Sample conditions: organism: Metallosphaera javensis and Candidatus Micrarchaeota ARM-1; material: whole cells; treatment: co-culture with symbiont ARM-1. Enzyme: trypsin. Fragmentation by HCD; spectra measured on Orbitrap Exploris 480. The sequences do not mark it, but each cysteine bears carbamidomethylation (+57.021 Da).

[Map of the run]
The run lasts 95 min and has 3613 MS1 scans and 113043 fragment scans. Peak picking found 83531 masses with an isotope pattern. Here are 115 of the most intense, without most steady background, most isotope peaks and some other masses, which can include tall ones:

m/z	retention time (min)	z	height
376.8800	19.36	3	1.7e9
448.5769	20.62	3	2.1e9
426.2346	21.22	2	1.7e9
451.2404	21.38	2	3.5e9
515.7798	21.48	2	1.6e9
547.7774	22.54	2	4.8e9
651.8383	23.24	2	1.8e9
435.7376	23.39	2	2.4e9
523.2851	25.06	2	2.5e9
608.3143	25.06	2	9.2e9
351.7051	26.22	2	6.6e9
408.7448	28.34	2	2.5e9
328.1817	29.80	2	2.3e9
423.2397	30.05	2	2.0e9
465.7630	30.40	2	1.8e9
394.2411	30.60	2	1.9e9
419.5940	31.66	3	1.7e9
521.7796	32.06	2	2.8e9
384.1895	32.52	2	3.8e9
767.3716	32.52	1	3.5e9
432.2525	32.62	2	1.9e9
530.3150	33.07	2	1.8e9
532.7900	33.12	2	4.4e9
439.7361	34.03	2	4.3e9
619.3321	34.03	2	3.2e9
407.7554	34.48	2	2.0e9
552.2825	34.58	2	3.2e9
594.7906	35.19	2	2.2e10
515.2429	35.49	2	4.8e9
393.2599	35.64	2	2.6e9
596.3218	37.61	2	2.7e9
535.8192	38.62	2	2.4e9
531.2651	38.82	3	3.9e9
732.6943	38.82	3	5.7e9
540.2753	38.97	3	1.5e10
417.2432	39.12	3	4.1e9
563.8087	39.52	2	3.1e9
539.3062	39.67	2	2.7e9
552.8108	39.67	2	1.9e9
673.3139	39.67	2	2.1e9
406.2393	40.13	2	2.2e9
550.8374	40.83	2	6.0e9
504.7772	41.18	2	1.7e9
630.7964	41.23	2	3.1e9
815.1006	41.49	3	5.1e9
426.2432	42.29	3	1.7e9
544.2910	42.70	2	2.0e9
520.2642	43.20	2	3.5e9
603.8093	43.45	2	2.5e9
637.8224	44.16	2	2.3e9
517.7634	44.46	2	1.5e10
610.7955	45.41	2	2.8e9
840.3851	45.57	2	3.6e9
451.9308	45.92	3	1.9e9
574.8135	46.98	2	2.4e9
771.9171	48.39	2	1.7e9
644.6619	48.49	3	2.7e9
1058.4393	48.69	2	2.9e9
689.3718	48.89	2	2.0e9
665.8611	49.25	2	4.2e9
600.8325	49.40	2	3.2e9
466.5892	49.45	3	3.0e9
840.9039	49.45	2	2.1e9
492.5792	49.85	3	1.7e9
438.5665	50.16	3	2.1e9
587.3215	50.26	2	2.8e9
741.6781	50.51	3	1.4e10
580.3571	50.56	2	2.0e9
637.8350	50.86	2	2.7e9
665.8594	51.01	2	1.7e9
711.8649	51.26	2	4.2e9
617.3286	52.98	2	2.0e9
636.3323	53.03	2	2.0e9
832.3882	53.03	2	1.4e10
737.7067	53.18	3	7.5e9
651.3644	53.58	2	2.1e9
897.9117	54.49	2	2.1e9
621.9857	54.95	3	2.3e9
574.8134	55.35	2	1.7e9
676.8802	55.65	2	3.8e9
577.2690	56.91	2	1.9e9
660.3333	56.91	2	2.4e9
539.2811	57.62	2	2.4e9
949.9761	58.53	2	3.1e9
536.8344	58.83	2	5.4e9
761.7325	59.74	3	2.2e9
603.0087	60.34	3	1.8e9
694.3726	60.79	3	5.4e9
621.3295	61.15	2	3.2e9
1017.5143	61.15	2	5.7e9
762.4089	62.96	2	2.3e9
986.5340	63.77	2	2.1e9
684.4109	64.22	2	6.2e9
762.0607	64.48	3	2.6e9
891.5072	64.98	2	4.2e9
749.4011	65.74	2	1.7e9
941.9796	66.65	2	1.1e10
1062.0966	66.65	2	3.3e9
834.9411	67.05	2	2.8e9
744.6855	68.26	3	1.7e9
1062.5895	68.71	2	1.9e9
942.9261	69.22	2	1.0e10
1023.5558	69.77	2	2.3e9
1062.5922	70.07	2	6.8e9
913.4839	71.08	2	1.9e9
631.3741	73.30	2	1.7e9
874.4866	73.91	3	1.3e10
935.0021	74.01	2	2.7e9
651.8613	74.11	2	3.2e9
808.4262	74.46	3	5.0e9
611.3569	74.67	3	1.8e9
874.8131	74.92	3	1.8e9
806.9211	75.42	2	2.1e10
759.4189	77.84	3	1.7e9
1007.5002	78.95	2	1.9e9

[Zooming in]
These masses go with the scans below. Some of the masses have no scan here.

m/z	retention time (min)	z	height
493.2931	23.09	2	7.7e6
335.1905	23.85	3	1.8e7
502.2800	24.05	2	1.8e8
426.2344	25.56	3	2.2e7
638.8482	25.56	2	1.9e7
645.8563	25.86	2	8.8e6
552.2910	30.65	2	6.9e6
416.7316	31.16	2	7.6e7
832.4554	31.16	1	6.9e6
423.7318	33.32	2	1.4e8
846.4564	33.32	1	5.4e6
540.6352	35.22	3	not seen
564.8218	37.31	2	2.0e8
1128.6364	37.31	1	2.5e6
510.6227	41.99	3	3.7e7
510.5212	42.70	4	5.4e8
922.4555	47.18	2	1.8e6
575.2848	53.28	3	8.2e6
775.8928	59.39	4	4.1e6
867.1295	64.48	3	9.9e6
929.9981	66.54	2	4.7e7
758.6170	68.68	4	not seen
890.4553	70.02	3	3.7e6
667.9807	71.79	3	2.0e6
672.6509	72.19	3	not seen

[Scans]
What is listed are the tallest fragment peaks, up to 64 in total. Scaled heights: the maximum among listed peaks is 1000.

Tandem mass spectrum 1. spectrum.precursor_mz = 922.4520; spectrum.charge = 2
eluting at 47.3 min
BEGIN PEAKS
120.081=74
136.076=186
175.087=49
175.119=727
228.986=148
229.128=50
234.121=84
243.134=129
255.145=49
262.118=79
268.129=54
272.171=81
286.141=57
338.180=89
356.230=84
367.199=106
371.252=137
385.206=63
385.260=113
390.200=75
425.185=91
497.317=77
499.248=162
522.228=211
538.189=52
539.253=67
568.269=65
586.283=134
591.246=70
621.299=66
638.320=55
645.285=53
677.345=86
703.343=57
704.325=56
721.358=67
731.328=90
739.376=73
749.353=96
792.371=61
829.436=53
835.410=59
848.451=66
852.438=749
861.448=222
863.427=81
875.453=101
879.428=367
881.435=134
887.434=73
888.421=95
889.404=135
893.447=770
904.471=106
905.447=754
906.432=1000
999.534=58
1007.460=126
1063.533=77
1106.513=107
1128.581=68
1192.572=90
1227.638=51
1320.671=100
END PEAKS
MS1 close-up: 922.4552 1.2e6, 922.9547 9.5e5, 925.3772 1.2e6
Candidate peptides:
1. NFYVTLVSQDGREGMK (prob. 90%)
Peak identities: 136.076 imm(Y) | 1007.460 y_9 | 1106.513 y_10 | 1320.671 y_12 | 425.185 b_3 | 677.345 y_6 | 234.121 a_2 | 262.118 b_2 | 120.081 imm(F) | 721.358 b_6-NH3 | 792.371 y_7

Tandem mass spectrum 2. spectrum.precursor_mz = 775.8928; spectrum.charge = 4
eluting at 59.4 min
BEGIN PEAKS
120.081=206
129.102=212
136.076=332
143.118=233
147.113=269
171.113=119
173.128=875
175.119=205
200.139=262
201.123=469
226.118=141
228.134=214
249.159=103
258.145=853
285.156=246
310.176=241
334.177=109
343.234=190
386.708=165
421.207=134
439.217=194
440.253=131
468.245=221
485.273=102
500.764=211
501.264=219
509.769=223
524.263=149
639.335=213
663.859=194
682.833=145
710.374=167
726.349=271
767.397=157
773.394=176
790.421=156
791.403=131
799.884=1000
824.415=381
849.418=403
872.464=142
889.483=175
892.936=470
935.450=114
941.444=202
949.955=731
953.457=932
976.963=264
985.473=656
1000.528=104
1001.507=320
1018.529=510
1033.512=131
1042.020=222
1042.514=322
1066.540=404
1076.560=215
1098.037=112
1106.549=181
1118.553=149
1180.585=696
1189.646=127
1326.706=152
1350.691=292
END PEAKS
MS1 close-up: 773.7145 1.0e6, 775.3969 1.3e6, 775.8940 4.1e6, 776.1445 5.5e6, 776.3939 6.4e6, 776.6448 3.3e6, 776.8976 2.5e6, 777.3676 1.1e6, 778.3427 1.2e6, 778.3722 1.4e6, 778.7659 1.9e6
Candidate peptides:
1. QVIHPSQVEIANSVFSPS(+27.99)KEELEWYR (prob. 65%)
Peak identities: 799.884 y_12 2+ | 258.145 int KE | 949.955 y_15 2+ | 985.473 y_16 2+ | 1018.529 b_9 | 892.936 y_14 2+ | 849.418 y_13 2+ | 136.076 imm(Y) | 1042.514 y_17 2+ isotope | 1001.507 b_9-NH3 | 726.349 y_11 2+ | 976.963 y_16-NH3 2+ | 200.139 a_2 | 509.769 b_9 2+ | 1042.020 y_17 2+ | 501.264 b_9-NH3 2+ | 228.134 b_2 | 500.764 b_9-H2O 2+ | 120.081 imm(F) | 175.119 y_1 | 941.444 y_15-NH3 2+ | 439.217 y_6-H2O 2+ | 1106.549 y_18 2+ | 773.394 b_7-NH3 | 889.483 b_8 | 386.708 b_7-H2O 2+ | 790.421 b_7 | 524.263 y_3 | 682.833 y_10 2+ | 872.464 b_8-NH3 | 421.207 int SVFS | 1033.512 y_17-NH3 2+ | 1098.037 y_18-NH3 2+ | 334.177 int SVF | 1000.528 b_9-H2O

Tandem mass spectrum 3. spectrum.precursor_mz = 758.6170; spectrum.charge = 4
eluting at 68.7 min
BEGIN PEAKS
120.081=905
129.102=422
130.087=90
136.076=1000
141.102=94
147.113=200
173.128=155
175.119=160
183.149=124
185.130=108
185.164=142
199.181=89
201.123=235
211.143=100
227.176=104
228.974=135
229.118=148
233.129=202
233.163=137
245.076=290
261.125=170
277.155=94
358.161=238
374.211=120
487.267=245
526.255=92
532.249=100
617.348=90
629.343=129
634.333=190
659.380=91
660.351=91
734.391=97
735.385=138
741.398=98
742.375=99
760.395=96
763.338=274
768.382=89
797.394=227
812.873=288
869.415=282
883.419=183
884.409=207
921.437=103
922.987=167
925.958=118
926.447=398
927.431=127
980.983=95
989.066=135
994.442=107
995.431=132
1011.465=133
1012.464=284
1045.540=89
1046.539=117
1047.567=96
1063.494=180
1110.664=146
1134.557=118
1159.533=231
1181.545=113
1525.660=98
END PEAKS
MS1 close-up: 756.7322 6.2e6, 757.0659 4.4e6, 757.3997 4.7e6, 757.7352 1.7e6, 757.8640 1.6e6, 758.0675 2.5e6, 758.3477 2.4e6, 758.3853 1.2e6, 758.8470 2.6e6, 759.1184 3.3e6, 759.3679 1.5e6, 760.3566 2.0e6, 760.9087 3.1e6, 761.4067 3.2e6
Candidate peptides:
1. YKNEGVETPYLLVFDEAHEYFPQSR (prob. 90%)
Peak identities: 136.076 imm(Y) | 120.081 imm(F) | 245.076 int DE | 812.873 y_13 2+ | 869.415 y_14 2+ | 763.338 y_12 2+ | 487.267 y_4 | 201.123 int VE-CO | 797.394 y_6 | 233.129 int PY-CO | 634.333 y_5 | 1063.494 y_8 | 261.125 int PY | 175.119 y_1 | 229.118 int VE | 925.958 y_15 2+ | 1181.545 b_10 | 227.176 int LL | 921.437 b_8 | 532.249 y_8 2+ | 1525.660 y_12 | 277.155 int YL | 199.181 int LL-CO

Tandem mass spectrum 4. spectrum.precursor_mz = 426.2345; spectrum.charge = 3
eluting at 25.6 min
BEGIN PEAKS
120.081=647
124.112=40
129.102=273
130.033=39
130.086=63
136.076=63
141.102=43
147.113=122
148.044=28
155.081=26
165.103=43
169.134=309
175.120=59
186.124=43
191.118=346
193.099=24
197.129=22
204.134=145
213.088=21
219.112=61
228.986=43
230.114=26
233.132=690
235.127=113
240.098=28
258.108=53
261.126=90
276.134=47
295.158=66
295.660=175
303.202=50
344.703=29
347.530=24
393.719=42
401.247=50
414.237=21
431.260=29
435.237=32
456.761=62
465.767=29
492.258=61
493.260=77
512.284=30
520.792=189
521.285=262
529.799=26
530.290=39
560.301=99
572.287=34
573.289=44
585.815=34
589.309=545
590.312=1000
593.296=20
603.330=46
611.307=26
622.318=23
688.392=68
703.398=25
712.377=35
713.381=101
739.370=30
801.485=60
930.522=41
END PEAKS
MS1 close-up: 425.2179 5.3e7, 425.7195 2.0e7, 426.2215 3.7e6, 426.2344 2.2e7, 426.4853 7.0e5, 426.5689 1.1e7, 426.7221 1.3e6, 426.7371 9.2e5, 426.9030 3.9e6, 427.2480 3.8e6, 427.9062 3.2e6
Candidate peptides:
1. AFQELKEQVGK (prob. 99%)
Peak identities: 120.081 imm(F) | 191.118 a_2 | 129.102 y_1-H2O | 521.285 y_9-NH3 2+ | 520.792 y_9-H2O 2+ | 204.134 y_2 | 147.113 y_1 | 560.301 y_5 | 688.392 y_6 | 130.086 y_1-NH3 | 456.761 y_8-H2O 2+ | 219.112 b_2 | 801.485 y_7 | 258.108 int QE | 401.247 y_7 2+ | 303.202 y_3 | 276.134 int FQ | 603.330 y_10 2+ | 186.124 y_2-H2O | 930.522 y_8 | 431.260 y_4 | 465.767 y_8 2+ | 344.703 y_6 2+ | 240.098 int QE-H2O | 230.114 int QE-CO | 529.799 y_9 2+ | 414.237 y_4-NH3

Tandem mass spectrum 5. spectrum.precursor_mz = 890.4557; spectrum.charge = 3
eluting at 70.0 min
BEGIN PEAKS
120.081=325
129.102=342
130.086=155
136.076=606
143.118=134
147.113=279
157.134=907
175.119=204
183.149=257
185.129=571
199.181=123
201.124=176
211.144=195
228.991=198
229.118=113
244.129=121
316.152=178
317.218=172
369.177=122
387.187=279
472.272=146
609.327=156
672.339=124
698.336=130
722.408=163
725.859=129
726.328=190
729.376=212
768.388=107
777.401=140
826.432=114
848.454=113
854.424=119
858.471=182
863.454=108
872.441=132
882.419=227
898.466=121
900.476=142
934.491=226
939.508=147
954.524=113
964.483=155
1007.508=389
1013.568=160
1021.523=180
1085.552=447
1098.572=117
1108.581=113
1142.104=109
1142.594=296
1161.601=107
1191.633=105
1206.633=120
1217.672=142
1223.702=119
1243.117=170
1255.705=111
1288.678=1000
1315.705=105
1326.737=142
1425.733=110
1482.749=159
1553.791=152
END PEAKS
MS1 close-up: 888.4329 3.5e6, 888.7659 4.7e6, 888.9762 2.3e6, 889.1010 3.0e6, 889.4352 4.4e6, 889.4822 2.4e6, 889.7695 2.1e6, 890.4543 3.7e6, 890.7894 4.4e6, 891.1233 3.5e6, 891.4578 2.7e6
Candidate peptides:
1. ALSDLGVSMIEAGHPAVSPDIYEGIK (prob. 99%)
Peak identities: 1288.678 y_12 | 157.134 a_2 | 136.076 imm(Y) | 185.129 b_2 | 1085.552 y_21 2+ | 1007.508 y_19 2+ | 129.102 y_1-H2O | 147.113 y_1 | 387.187 b_4 | 934.491 y_8 | 1021.523 y_9 | 316.152 int LSD | 201.124 int LS | 317.218 y_3 | 1243.117 y_24 2+ | 722.408 y_6 | 1482.749 y_14 | 609.327 y_5 | 130.086 y_1-NH3 | 1553.791 y_15 | 777.401 y_15 2+ | 369.177 b_4-H2O | 244.129 int GVS | 898.466 y_17 2+ | 229.118 int DL | 1425.733 y_13 | 1142.104 y_22 2+ | 768.388 y_15-H2O 2+ | 1191.633 y_11

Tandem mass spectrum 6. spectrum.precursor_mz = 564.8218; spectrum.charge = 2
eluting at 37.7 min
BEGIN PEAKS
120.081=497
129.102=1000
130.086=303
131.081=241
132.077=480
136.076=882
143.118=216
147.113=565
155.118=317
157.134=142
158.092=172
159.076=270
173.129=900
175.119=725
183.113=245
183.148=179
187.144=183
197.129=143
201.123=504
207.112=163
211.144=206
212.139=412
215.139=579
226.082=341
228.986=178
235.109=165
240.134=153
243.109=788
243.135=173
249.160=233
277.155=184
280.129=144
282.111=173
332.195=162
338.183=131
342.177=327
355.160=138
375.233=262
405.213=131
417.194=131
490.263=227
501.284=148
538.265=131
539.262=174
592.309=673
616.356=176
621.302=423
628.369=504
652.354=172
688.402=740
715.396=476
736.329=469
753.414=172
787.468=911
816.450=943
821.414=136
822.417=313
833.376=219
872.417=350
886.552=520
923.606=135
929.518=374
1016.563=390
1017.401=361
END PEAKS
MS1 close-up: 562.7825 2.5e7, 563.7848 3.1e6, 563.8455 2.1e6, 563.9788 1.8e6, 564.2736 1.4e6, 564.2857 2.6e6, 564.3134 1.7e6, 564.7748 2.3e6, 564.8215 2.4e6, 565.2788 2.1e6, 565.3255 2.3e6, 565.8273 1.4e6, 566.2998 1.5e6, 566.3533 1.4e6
Candidate peptides:
1. NQVVGIITER (prob. 98%)
Peak identities: 787.468 y_7 | 243.109 b_2 | 688.402 y_6 | 175.119 y_1 | 226.082 b_2-NH3 | 342.177 b_3 | 158.092 y_1-NH3 | 405.213 y_3

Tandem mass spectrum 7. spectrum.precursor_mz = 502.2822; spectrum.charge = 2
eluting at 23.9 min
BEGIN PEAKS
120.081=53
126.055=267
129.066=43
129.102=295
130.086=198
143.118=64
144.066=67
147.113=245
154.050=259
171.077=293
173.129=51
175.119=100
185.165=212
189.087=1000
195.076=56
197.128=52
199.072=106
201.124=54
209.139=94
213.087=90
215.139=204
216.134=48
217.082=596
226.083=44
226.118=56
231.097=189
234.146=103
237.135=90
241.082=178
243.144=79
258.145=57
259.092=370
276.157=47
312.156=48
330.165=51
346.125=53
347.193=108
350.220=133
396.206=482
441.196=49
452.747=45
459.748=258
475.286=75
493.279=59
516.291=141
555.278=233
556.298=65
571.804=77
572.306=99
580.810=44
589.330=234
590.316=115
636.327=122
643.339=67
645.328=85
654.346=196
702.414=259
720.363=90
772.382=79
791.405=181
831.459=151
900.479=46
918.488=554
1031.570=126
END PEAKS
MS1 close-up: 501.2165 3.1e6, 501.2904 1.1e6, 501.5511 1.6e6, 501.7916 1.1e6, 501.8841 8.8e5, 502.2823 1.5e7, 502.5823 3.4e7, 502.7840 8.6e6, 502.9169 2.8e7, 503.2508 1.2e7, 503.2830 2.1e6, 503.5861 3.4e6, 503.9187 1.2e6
Candidate peptides:
1. VIHVSSFSK (prob. 99%)
Peak identities: 396.206 y_7 2+ | 129.102 y_1-H2O | 147.113 y_1 | 555.278 y_5 | 185.165 a_2 | 130.086 y_1-NH3 | 654.346 y_6 | 791.405 y_7 | 350.220 b_3 | 234.146 y_2 | 493.279 parent-H2O 2+ | 120.081 imm(F) | 216.134 y_2-H2O | 452.747 y_8 2+

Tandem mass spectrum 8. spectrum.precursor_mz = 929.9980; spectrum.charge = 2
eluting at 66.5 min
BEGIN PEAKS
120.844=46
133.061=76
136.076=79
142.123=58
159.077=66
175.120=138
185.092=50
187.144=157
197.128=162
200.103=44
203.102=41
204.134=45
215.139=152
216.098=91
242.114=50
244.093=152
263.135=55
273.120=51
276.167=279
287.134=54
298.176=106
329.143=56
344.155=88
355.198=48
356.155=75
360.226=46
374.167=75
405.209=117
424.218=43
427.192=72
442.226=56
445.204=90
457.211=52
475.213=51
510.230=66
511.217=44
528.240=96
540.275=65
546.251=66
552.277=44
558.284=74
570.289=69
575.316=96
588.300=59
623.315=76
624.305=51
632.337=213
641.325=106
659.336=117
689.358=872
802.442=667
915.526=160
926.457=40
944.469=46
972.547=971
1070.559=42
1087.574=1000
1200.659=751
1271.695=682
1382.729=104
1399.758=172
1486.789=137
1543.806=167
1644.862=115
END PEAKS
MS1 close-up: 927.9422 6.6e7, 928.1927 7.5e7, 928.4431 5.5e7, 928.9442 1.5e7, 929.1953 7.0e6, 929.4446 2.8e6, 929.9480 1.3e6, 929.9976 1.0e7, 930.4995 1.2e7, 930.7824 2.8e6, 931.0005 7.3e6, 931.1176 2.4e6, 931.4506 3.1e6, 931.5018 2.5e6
Candidate peptides:
1. ITTGSQALDGLLGGGIETR (prob. 99%)
Peak identities: 1087.574 y_11 | 972.547 y_10 | 689.358 y_7 | 1200.659 y_12 | 1271.695 y_13 | 802.442 y_8 | 276.167 y_2 | 632.337 y_6 | 1399.758 y_14 | 1543.806 y_16 | 197.128 b_2-H2O | 915.526 y_9 | 187.144 a_2 | 215.139 b_2 | 175.120 y_1 | 1486.789 y_15 | 659.336 b_7 | 405.209 y_3 | 1644.862 y_17 | 641.325 b_7-H2O | 298.176 b_3-H2O | 1382.729 y_14-NH3 | 575.316 y_5 | 216.098 int SQ | 344.155 int GSQA | 374.167 int TGSQ | 558.284 y_5-NH3 | 570.289 b_6-H2O | 159.077 int TG | 588.300 b_6 | 442.226 b_5-H2O | 287.134 int SQA | 273.120 int GSQ | 185.092 int TT-H2O | 355.198 b_4-H2O | 944.469 b_10 | 200.103 int QA | 203.102 int TT | 926.457 b_10-H2O

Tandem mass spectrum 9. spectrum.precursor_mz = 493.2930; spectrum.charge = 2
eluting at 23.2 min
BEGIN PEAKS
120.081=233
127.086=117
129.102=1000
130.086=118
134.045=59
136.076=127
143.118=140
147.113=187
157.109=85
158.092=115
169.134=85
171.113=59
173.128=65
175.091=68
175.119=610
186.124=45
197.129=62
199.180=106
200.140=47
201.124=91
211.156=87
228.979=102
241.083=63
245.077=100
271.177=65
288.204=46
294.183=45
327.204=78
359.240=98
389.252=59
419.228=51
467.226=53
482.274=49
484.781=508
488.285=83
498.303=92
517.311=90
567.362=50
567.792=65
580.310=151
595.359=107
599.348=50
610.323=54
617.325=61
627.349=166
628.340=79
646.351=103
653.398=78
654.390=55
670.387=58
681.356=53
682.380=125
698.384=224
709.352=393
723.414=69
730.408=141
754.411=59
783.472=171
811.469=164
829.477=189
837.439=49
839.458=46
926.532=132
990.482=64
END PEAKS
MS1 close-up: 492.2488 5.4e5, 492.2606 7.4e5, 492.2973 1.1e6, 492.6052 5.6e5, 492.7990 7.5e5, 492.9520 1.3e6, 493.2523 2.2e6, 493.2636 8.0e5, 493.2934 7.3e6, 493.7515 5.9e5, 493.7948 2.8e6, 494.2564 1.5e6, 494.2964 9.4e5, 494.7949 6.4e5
Candidate peptides:
1. RIVEEALR (prob. 99%)
Peak identities: 175.119 y_1 | 484.781 parent-NH3 2+ | 698.384 b_6 | 829.477 y_7 | 783.472 a_7 | 627.349 b_5 | 811.469 b_7 | 158.092 y_1-NH3 | 359.240 y_3 | 498.303 b_4 | 157.109 y_1-H2O | 488.285 y_4 | 271.177 y_2-NH3 | 617.325 y_5 | 670.387 a_6 | 610.323 b_5-NH3 | 681.356 b_6-NH3 | 599.348 a_5 | 288.204 y_2

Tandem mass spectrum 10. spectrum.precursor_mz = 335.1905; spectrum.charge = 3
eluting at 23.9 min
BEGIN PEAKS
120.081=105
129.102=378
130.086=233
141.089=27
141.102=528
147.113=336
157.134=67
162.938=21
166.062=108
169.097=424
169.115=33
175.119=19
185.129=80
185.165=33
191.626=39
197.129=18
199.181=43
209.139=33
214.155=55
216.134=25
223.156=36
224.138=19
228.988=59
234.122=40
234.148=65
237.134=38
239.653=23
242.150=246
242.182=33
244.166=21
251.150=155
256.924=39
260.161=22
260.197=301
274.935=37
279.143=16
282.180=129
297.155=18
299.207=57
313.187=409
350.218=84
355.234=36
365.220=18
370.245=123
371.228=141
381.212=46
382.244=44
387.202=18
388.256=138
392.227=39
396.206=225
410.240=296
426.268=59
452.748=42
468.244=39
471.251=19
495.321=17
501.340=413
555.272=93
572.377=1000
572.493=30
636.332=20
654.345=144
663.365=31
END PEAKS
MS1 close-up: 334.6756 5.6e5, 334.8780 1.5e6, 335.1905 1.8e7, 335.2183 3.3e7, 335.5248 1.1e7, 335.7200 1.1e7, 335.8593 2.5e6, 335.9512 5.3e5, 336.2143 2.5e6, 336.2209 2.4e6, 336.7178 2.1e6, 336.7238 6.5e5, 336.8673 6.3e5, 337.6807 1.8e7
The same neutral mass as scan 7, at another charge and at about the same time. Shared peaks include that scan's b_3, y_1, y_2, y_5, y_6, y_7 2+ and y_8 2+.
Candidate peptides:
1. VIHVSSFSK (prob. 99%)
Peak identities: 129.102 y_1-H2O | 147.113 y_1 | 130.086 y_1-NH3 | 396.206 y_7 2+ | 654.345 y_6 | 120.081 imm(F) | 555.272 y_5 | 350.218 b_3 | 234.148 y_2 | 381.212 y_3 | 452.748 y_8 2+ | 468.244 y_4 | 185.165 a_2 | 216.134 y_2-H2O | 636.332 y_6-H2O | 387.202 y_7-H2O 2+

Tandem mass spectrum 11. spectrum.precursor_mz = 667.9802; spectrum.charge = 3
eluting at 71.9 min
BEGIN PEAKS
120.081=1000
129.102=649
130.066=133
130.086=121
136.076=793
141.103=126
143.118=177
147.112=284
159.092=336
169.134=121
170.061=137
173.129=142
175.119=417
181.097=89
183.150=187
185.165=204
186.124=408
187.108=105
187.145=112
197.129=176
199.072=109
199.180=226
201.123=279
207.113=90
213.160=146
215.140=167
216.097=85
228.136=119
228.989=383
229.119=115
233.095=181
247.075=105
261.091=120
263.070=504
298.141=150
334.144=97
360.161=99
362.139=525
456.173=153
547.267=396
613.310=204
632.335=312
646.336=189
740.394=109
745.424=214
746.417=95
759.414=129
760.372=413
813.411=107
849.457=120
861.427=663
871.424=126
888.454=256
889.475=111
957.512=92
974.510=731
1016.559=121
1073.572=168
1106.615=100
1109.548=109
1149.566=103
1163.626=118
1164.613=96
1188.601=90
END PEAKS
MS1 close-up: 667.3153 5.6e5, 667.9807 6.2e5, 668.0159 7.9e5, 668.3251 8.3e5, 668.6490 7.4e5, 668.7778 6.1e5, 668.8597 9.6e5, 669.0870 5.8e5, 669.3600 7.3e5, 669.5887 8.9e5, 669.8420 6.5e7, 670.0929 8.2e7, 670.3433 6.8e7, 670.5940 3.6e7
Candidate peptides:
1. MEDFMNAFKEIVPSGMR (prob. 99%)
Peak identities: 120.081 imm(F) | 175.119 y_1 | 547.267 y_5 | 888.454 y_8 | 646.336 y_6 | 233.095 a_2 | 759.414 y_7 | 871.424 y_15 2+ | 1016.559 y_9 | 261.091 b_2 | 1163.626 y_10

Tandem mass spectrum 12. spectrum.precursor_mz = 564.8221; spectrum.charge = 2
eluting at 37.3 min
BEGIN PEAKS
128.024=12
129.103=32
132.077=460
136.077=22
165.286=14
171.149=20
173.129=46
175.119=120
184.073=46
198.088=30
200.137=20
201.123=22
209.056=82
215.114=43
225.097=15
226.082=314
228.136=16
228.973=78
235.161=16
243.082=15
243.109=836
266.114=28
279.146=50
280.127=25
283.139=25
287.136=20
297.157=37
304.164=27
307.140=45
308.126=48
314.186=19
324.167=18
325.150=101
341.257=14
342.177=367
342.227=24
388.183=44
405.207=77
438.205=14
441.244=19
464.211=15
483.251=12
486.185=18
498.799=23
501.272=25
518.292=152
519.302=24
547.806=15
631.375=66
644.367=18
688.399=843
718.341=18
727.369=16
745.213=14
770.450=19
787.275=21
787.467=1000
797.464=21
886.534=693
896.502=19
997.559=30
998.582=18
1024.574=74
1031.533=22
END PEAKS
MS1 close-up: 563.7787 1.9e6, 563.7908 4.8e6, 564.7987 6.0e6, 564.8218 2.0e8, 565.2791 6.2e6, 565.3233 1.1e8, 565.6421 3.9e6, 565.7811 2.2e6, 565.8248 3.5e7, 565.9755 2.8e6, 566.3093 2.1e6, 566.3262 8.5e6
Same precursor as scan 6 and at about the same time. The peaks in common include scan 6's b_2, b_3, y_1, y_3, y_6 and y_7.
Candidate peptides:
1. NQVVGIITER (prob. 99%)
Peak identities: 787.467 y_7 | 688.399 y_6 | 243.109 b_2 | 886.534 y_8 | 342.177 b_3 | 226.082 b_2-NH3 | 518.292 y_4 | 175.119 y_1 | 325.150 b_3-NH3 | 405.207 y_3 | 631.375 y_5 | 388.183 y_3-NH3 | 215.114 a_2 | 997.559 y_9-NH3 | 304.164 y_2 | 498.799 y_9-H2O 2+ | 287.136 y_2-NH3 | 200.137 int QV-CO | 441.244 b_4 | 324.167 b_3-H2O | 228.136 int QV | 225.097 b_2-H2O

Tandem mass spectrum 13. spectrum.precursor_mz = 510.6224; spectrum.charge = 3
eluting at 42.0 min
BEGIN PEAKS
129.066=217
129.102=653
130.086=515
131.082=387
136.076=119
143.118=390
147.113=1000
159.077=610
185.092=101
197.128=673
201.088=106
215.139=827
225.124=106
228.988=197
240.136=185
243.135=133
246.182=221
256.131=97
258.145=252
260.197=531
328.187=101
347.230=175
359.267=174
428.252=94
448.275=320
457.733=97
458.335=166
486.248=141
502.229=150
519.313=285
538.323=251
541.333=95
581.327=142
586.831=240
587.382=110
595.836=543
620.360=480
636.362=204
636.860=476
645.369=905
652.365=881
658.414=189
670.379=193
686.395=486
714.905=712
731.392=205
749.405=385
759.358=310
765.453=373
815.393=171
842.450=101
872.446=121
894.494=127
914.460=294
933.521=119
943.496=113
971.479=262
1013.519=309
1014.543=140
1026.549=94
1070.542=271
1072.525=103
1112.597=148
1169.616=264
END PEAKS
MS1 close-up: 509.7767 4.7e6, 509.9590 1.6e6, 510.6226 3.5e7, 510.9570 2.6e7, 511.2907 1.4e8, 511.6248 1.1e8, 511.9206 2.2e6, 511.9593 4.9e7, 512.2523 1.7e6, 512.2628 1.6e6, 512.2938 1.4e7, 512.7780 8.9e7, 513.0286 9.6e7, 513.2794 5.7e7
Candidate peptides:
1. TGVSRED(+14.02)LAEVVIK (prob. 45%)
2. TGVSRE(+14.02)DLAEVVIK (prob. 25%)
3. TGVSR(+14.02)EDLAEVVIK (prob. 15%)
The fragments leave the site open.
Peak identities for the first candidate: 147.113 y_1 | 714.905 y_13 2+ | 129.102 y_1-H2O | 159.077 b_2 | 260.197 y_2 | 130.086 y_1-NH3 | 686.395 y_12 2+ | 636.860 y_11 2+ | 131.082 a_2 | 759.358 b_7 | 258.145 b_3 | 658.414 y_6 | 240.136 b_3-H2O | 359.267 y_3 | 458.335 y_4 | 502.229 int SRED(+14.02) | 872.446 b_8 | 943.496 b_9 | 587.382 y_5 | 1072.525 b_10 | 328.187 int EVV

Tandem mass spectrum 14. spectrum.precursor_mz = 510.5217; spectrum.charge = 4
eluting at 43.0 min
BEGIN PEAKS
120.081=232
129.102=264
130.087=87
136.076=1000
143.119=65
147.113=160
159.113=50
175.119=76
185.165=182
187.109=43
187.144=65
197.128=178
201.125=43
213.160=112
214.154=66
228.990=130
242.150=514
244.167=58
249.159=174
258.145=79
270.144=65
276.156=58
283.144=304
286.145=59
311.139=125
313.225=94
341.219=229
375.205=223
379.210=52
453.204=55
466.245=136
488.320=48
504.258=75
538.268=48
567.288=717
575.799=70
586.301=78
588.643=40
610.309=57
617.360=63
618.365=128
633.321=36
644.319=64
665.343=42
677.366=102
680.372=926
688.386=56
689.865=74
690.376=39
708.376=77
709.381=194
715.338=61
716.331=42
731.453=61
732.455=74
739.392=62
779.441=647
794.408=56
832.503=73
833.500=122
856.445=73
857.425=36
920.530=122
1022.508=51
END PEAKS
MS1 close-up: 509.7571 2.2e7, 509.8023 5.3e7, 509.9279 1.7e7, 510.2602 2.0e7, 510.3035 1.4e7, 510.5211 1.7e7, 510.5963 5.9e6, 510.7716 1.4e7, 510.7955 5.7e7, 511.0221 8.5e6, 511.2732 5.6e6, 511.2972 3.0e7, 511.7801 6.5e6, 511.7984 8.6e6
Candidate peptides: unassigned

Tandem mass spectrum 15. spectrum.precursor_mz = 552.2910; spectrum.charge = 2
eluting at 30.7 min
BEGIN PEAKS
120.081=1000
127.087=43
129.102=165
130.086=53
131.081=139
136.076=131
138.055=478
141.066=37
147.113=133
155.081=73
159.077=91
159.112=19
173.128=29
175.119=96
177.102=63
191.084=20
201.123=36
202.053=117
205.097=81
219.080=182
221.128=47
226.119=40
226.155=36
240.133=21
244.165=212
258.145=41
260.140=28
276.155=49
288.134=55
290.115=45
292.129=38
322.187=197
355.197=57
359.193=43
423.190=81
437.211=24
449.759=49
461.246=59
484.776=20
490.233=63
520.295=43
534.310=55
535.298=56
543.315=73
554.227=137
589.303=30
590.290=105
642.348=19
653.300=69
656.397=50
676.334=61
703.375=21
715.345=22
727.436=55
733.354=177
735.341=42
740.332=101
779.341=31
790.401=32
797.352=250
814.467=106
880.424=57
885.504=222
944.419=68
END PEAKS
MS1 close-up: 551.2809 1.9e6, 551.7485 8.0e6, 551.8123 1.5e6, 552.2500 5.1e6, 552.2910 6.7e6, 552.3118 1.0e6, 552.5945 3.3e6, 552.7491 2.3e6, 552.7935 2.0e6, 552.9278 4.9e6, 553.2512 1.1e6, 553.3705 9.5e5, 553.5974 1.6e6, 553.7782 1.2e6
Candidate peptides:
1. AM(+15.99)ASALGLEPK (prob. 99%)
Peak identities: 885.504 y_9 | 244.165 y_2 | 219.080 b_2 | 129.102 y_1-H2O | 147.113 y_1 | 814.467 y_8 | 543.315 y_5 | 155.081 b_2-CH4SO | 355.197 y_3-H2O | 727.436 y_7 | 130.086 y_1-NH3 | 656.397 y_6 | 290.115 b_3 | 520.295 parent-CH4SO 2+ | 226.119 b_3-CH4SO | 226.155 y_2-H2O | 191.084 a_2
Likely interfering peptide: KGEFESGMSLEGQTR (3+, m/z 552.59): 175.119 y_1 | 461.246 y_4 | 590.290 y_5 | 703.375 y_6 | 790.401 y_7

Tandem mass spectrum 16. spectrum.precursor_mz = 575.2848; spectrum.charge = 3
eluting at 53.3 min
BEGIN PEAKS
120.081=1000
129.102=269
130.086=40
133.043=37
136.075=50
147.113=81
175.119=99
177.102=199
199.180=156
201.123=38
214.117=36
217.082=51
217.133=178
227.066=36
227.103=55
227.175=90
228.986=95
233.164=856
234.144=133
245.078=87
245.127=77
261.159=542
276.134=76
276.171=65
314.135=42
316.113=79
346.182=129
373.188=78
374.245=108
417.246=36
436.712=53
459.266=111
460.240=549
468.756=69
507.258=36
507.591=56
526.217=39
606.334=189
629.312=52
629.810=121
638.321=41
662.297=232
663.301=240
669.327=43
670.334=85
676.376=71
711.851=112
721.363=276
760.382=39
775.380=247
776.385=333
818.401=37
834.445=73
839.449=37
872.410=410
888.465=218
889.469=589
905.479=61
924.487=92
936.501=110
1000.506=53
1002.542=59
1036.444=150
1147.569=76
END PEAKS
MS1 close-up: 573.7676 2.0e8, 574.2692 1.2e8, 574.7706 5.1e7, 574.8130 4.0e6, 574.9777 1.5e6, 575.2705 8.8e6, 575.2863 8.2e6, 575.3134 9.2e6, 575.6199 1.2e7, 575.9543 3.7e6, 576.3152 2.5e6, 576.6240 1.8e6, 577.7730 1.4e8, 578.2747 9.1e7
Candidate peptides:
1. GFPFQFKPQDDLER (prob. 99%)
Peak identities: 120.081 imm(F) | 872.410 y_7 | 177.102 a_2 | 629.810 y_10-NH3 2+ | 711.851 y_11 2+ | 175.119 y_1 | 373.188 int PFQ | 1147.569 y_9 | 507.591 y_12 3+ isotope | 1000.506 y_8 | 436.712 y_7 2+ | 629.312 y_10-H2O 2+ | 638.321 y_10 2+ | 760.382 y_12 2+ | 417.246 y_3 | 507.258 y_12 3+

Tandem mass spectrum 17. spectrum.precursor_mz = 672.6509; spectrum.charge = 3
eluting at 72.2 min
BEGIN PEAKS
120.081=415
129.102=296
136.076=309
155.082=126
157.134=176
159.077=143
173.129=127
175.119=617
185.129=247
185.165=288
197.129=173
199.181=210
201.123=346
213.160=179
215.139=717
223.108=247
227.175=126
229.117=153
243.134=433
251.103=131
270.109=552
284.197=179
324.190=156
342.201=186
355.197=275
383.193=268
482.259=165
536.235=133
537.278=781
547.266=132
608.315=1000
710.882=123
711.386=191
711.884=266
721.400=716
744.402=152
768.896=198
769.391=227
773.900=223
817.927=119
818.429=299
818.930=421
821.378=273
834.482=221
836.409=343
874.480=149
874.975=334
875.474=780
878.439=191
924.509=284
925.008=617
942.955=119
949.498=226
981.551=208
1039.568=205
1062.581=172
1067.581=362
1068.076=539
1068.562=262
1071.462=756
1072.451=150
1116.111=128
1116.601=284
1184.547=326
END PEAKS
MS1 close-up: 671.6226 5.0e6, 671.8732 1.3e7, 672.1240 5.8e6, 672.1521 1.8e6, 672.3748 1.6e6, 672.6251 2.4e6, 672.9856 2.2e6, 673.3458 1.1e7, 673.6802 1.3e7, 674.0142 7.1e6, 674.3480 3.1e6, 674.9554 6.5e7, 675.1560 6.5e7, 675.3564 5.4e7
Candidate peptides:
1. MEDFMNAFK(+14.02)EIVPSGMR (prob. 15%)
2. MED(+14.02)FMNAFKEIVPSGMR (prob. 10%)
3. MEDFMNAFKE(+14.02)IVPSGMR (prob. 5%)
The fragments leave the site open.
Peak identities for the first candidate: 175.119 y_1 | 120.081 imm(F) | 878.439 y_15 2+ | 547.266 y_5 | 942.955 y_16 2+

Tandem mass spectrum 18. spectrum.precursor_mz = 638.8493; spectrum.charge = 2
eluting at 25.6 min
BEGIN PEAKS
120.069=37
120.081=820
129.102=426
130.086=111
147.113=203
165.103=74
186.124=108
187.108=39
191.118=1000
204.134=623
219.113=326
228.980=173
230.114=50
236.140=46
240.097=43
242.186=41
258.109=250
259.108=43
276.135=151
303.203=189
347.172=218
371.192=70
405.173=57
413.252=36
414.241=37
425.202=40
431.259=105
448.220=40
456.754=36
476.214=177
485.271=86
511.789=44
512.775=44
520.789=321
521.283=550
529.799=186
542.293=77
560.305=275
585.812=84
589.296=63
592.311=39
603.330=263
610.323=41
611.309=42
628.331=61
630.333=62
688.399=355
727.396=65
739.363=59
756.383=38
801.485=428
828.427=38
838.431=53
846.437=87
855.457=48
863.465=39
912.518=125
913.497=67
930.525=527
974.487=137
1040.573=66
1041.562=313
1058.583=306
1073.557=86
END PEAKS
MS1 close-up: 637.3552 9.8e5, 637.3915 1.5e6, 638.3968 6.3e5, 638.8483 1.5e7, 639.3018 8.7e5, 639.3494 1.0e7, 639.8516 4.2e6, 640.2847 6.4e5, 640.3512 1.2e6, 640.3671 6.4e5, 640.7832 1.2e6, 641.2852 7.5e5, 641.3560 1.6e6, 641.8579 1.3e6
The same neutral mass as scan 4, in a different charge state and at about the same time. The peaks in common include that scan's y_3, y_4, y_5, y_6, y_7, y_8, y_9 2+ and y_10 2+.
Candidate peptides:
1. AFQELKEQVGK (prob. 99%)
Peak identities: 191.118 a_2 | 120.081 imm(F) | 204.134 y_2 | 521.283 y_9-NH3 2+ | 930.525 y_8 | 801.485 y_7 | 129.102 y_1-H2O | 688.399 y_6 | 219.113 b_2 | 520.789 y_9-H2O 2+ | 1041.562 y_9-NH3 | 1058.583 y_9 | 560.305 y_5 | 603.330 y_10 2+ | 258.109 int QE | 347.172 b_3 | 147.113 y_1 | 303.203 y_3 | 529.799 y_9 2+ | 476.214 b_4 | 276.135 int FQ | 974.487 b_8 | 912.518 y_8-H2O | 130.086 y_1-NH3 | 186.124 y_2-H2O | 431.259 y_4 | 846.437 b_7 | 485.271 int KEQV | 1073.557 b_9 | 542.293 y_5-H2O | 371.192 int QEL | 913.497 y_8-NH3 | 1040.573 y_9-H2O | 589.296 b_5 | 630.333 parent-NH3 2+ | 405.173 int FQE | 230.114 int QE-CO | 240.097 int QE-H2O | 242.186 int LK | 448.220 a_4 | 187.108 y_2-NH3 | 828.427 b_7-H2O | 413.252 y_4-H2O

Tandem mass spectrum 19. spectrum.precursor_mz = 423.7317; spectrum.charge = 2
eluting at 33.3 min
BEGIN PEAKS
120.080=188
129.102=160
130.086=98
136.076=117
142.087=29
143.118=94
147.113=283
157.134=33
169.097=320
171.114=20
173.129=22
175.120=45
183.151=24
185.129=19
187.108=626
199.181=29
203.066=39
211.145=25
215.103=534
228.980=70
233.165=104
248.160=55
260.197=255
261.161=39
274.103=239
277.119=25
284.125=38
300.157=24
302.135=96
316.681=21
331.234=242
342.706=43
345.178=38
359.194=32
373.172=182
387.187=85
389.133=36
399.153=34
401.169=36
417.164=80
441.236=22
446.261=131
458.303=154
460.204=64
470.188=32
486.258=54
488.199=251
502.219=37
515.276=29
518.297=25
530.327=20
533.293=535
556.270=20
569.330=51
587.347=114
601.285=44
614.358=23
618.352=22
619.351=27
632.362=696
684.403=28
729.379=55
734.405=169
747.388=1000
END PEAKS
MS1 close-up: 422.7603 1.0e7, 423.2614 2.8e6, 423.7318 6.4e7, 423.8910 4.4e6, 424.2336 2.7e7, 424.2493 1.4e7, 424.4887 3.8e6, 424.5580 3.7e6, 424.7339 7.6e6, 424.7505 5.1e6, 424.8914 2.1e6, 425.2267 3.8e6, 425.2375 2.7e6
Candidate peptides:
1. VDVSDALK (prob. 99%)
Peak identities: 747.388 y_7 | 632.362 y_6 | 187.108 a_2 | 533.293 y_5 | 215.103 b_2 | 147.113 y_1 | 260.197 y_2 | 331.234 y_3 | 274.103 int SDA | 373.172 int VSDA | 129.102 y_1-H2O | 446.261 y_4 | 130.086 y_1-NH3 | 302.135 int DVS | 387.187 int SDAL | 417.164 int DVSD | 729.379 y_7-H2O | 203.066 int SD | 284.125 int DVS-H2O | 157.134 int AL-CO | 300.157 int DAL | 316.681 y_6 2+ | 185.129 int AL

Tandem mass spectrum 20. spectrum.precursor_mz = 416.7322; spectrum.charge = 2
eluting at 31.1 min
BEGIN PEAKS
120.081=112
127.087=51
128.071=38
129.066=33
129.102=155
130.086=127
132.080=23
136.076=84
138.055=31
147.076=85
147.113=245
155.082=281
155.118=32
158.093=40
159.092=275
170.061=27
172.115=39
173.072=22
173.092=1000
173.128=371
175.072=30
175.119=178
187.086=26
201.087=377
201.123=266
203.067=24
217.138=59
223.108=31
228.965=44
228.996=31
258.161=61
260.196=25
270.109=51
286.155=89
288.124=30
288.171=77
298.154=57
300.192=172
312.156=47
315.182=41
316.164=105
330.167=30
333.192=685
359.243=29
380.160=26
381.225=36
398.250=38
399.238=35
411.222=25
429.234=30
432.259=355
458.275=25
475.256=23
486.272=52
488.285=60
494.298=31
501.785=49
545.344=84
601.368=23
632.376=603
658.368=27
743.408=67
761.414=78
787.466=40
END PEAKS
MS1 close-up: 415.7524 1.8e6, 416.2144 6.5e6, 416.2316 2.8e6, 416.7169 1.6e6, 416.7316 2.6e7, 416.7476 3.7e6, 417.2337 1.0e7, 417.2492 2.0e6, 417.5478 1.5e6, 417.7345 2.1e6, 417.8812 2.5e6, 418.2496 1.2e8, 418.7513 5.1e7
Candidate peptides:
1. AESLVWK (prob. 98%)
Peak identities: 173.092 a_2 | 333.192 y_2 | 632.376 y_5 | 201.087 b_2 | 173.128 int SL-CO | 432.259 y_3 | 159.092 imm(W) | 201.123 int SL | 147.113 y_1 | 300.192 int SLV | 129.102 y_1-H2O | 130.086 y_1-NH3 | 316.164 y_2-NH3 | 286.155 int VW | 545.344 y_4 | 761.414 y_6 | 743.408 y_6-H2O | 258.161 int VW-CO | 486.272 int SLVW | 270.109 b_3-H2O | 312.156 int ESL-H2O | 315.182 y_2-H2O | 399.238 int LVW | 429.234 int ESLV | 330.167 int ESL

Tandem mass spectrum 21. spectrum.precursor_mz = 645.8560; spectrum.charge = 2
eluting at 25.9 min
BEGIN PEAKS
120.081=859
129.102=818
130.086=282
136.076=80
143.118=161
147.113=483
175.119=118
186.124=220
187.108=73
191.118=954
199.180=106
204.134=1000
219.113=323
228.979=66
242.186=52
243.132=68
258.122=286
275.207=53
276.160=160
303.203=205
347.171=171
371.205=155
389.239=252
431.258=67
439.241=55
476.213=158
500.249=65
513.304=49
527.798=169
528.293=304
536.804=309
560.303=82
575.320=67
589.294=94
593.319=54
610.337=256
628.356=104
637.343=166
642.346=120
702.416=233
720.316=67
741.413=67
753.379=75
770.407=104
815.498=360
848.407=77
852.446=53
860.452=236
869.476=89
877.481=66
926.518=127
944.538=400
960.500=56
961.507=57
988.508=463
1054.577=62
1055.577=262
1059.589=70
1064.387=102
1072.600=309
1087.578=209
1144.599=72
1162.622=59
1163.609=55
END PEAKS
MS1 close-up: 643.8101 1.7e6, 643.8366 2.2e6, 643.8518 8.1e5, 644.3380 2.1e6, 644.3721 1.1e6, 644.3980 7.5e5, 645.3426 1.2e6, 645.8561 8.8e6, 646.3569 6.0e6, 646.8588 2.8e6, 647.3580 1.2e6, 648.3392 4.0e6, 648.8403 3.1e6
Relative to scan 18, the neutral mass is about 14.01 Da heavier. Shared peaks include scan 18's b_3, b_4, b_5, y_1, y_2, y_3, y_4 and y_5. Shifted by that mass: that scan's b_7 to 860.452, b_8 to 988.508, b_9 to 1087.578, y_6 to 702.416, y_7 to 815.498.
Candidate peptides:
1. AFQELK(+14.02)EQVGK (prob. 90%)
Peak identities: 204.134 y_2 | 191.118 a_2 | 120.081 imm(F) | 129.102 y_1-H2O | 147.113 y_1 | 988.508 b_8 | 944.538 y_8 | 815.498 y_7 | 219.113 b_2 | 1072.600 y_9 | 536.804 y_9 2+ | 528.293 y_9-NH3 2+ | 130.086 y_1-NH3 | 1055.577 y_9-NH3 | 610.337 y_10 2+ | 860.452 b_7 | 702.416 y_6 | 186.124 y_2-H2O | 1087.578 b_9 | 303.203 y_3 | 347.171 b_3 | 527.798 y_9-H2O 2+ | 637.343 parent-NH3 2+ | 476.213 b_4 | 589.294 b_5 | 560.303 y_5 | 187.108 y_2-NH3 | 1144.599 b_10 | 1059.589 a_9 | 243.132 int EL | 431.258 y_4 | 513.304 int QELK(+14.02)

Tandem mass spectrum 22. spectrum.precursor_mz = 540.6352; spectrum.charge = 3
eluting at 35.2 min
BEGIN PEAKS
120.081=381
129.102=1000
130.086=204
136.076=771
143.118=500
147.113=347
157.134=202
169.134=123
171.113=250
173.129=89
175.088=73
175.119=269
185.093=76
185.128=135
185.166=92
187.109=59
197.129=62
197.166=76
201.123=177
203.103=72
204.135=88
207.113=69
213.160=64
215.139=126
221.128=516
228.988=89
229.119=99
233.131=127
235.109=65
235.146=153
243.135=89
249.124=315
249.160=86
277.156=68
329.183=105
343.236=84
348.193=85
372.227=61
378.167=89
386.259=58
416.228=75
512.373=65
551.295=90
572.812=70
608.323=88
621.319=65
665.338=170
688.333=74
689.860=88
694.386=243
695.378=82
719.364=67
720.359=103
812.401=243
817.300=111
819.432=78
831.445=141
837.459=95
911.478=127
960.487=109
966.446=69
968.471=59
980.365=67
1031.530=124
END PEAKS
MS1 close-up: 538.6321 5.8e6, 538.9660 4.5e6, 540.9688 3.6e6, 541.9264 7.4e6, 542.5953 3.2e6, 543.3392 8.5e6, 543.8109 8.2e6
Candidate peptides:
1. KLYALAEHGLVSYR (prob. 99%)
Peak identities: 136.076 imm(Y) | 175.119 y_1 | 694.386 y_6 | 831.445 y_7 | 1031.530 y_9 | 960.487 y_8 | 608.323 y_11 2+ | 689.860 y_12 2+ | 416.228 y_7 2+ | 572.812 y_10 2+

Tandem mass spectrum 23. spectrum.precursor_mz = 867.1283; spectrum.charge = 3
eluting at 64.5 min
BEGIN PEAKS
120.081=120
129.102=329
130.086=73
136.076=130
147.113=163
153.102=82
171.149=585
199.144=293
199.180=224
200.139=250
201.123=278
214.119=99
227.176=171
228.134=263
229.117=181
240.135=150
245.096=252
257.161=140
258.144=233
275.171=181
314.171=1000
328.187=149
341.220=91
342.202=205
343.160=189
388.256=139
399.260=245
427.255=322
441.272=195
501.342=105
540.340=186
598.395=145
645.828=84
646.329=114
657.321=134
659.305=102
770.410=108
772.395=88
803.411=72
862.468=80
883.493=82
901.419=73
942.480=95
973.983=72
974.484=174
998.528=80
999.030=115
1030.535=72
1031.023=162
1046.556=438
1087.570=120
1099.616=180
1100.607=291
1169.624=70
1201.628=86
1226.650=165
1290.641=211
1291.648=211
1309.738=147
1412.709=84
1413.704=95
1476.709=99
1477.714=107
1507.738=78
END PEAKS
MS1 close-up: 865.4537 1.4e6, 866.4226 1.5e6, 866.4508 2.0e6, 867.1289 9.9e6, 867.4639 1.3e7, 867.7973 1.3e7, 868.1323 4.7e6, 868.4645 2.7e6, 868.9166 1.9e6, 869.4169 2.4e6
Candidate peptides:
1. VVDILINAE(+14.02)K(+14.02)GEPM(+15.99)PSTMELIQK (prob. 80%)
Peak identities: 314.171 b_3 | 171.149 a_2 | 1046.556 y_9 | 129.102 y_1-H2O | 427.255 b_4 | 199.144 b_2 | 399.260 a_4 | 258.144 y_2-NH3 | 1291.648 y_11 isotope | 1290.641 y_11 | 342.202 int DIL | 441.272 int VDIL | 540.340 b_5 | 275.171 y_2 | 1226.650 y_11-CH4SO | 147.113 y_1 | 328.187 int VDI | 1309.738 b_12 | 257.161 y_2-H2O | 388.256 y_3 | 646.329 y_11 2+ isotope | 1477.714 y_13 isotope | 501.342 y_4 | 659.305 int PSTMEL | 1476.709 y_13 | 1413.704 y_13-CH4SO isotope | 341.220 int LIN | 1412.709 y_13-CH4SO | 645.828 y_11 2+ | 862.468 y_7 | 130.086 y_1-NH3 | 973.983 y_17 2+

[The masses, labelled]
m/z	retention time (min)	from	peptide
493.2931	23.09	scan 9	RIVEEALR
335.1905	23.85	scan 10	VIHVSSFSK
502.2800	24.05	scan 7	VIHVSSFSK
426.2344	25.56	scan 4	AFQELKEQVGK
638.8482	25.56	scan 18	AFQELKEQVGK
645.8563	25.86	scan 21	AFQELK(+14.02)EQVGK
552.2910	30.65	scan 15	AM(+15.99)ASALGLEPK
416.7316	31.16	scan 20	AESLVWK
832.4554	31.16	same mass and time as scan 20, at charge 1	AESLVWK
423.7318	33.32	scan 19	VDVSDALK
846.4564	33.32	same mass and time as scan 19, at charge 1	VDVSDALK
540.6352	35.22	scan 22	KLYALAEHGLVSYR
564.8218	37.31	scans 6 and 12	NQVVGIITER
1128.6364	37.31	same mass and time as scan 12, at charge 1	NQVVGIITER
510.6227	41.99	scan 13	TGVSRED(+14.02)LAEVVIK (site uncertain)
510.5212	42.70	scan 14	unknown
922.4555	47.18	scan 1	NFYVTLVSQDGREGMK
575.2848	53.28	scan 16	GFPFQFKPQDDLER
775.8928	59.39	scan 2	QVIHPSQVEIANSVFSPS(+27.99)KEELEWYR (uncertain)
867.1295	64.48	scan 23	VVDILINAE(+14.02)K(+14.02)GEPM(+15.99)PSTMELIQK (uncertain)
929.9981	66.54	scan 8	ITTGSQALDGLLGGGIETR
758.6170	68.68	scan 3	YKNEGVETPYLLVFDEAHEYFPQSR
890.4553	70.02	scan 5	ALSDLGVSMIEAGHPAVSPDIYEGIK
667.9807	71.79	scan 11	MEDFMNAFKEIVPSGMR
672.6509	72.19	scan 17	MEDFMNAFK(+14.02)EIVPSGMR (only a guess)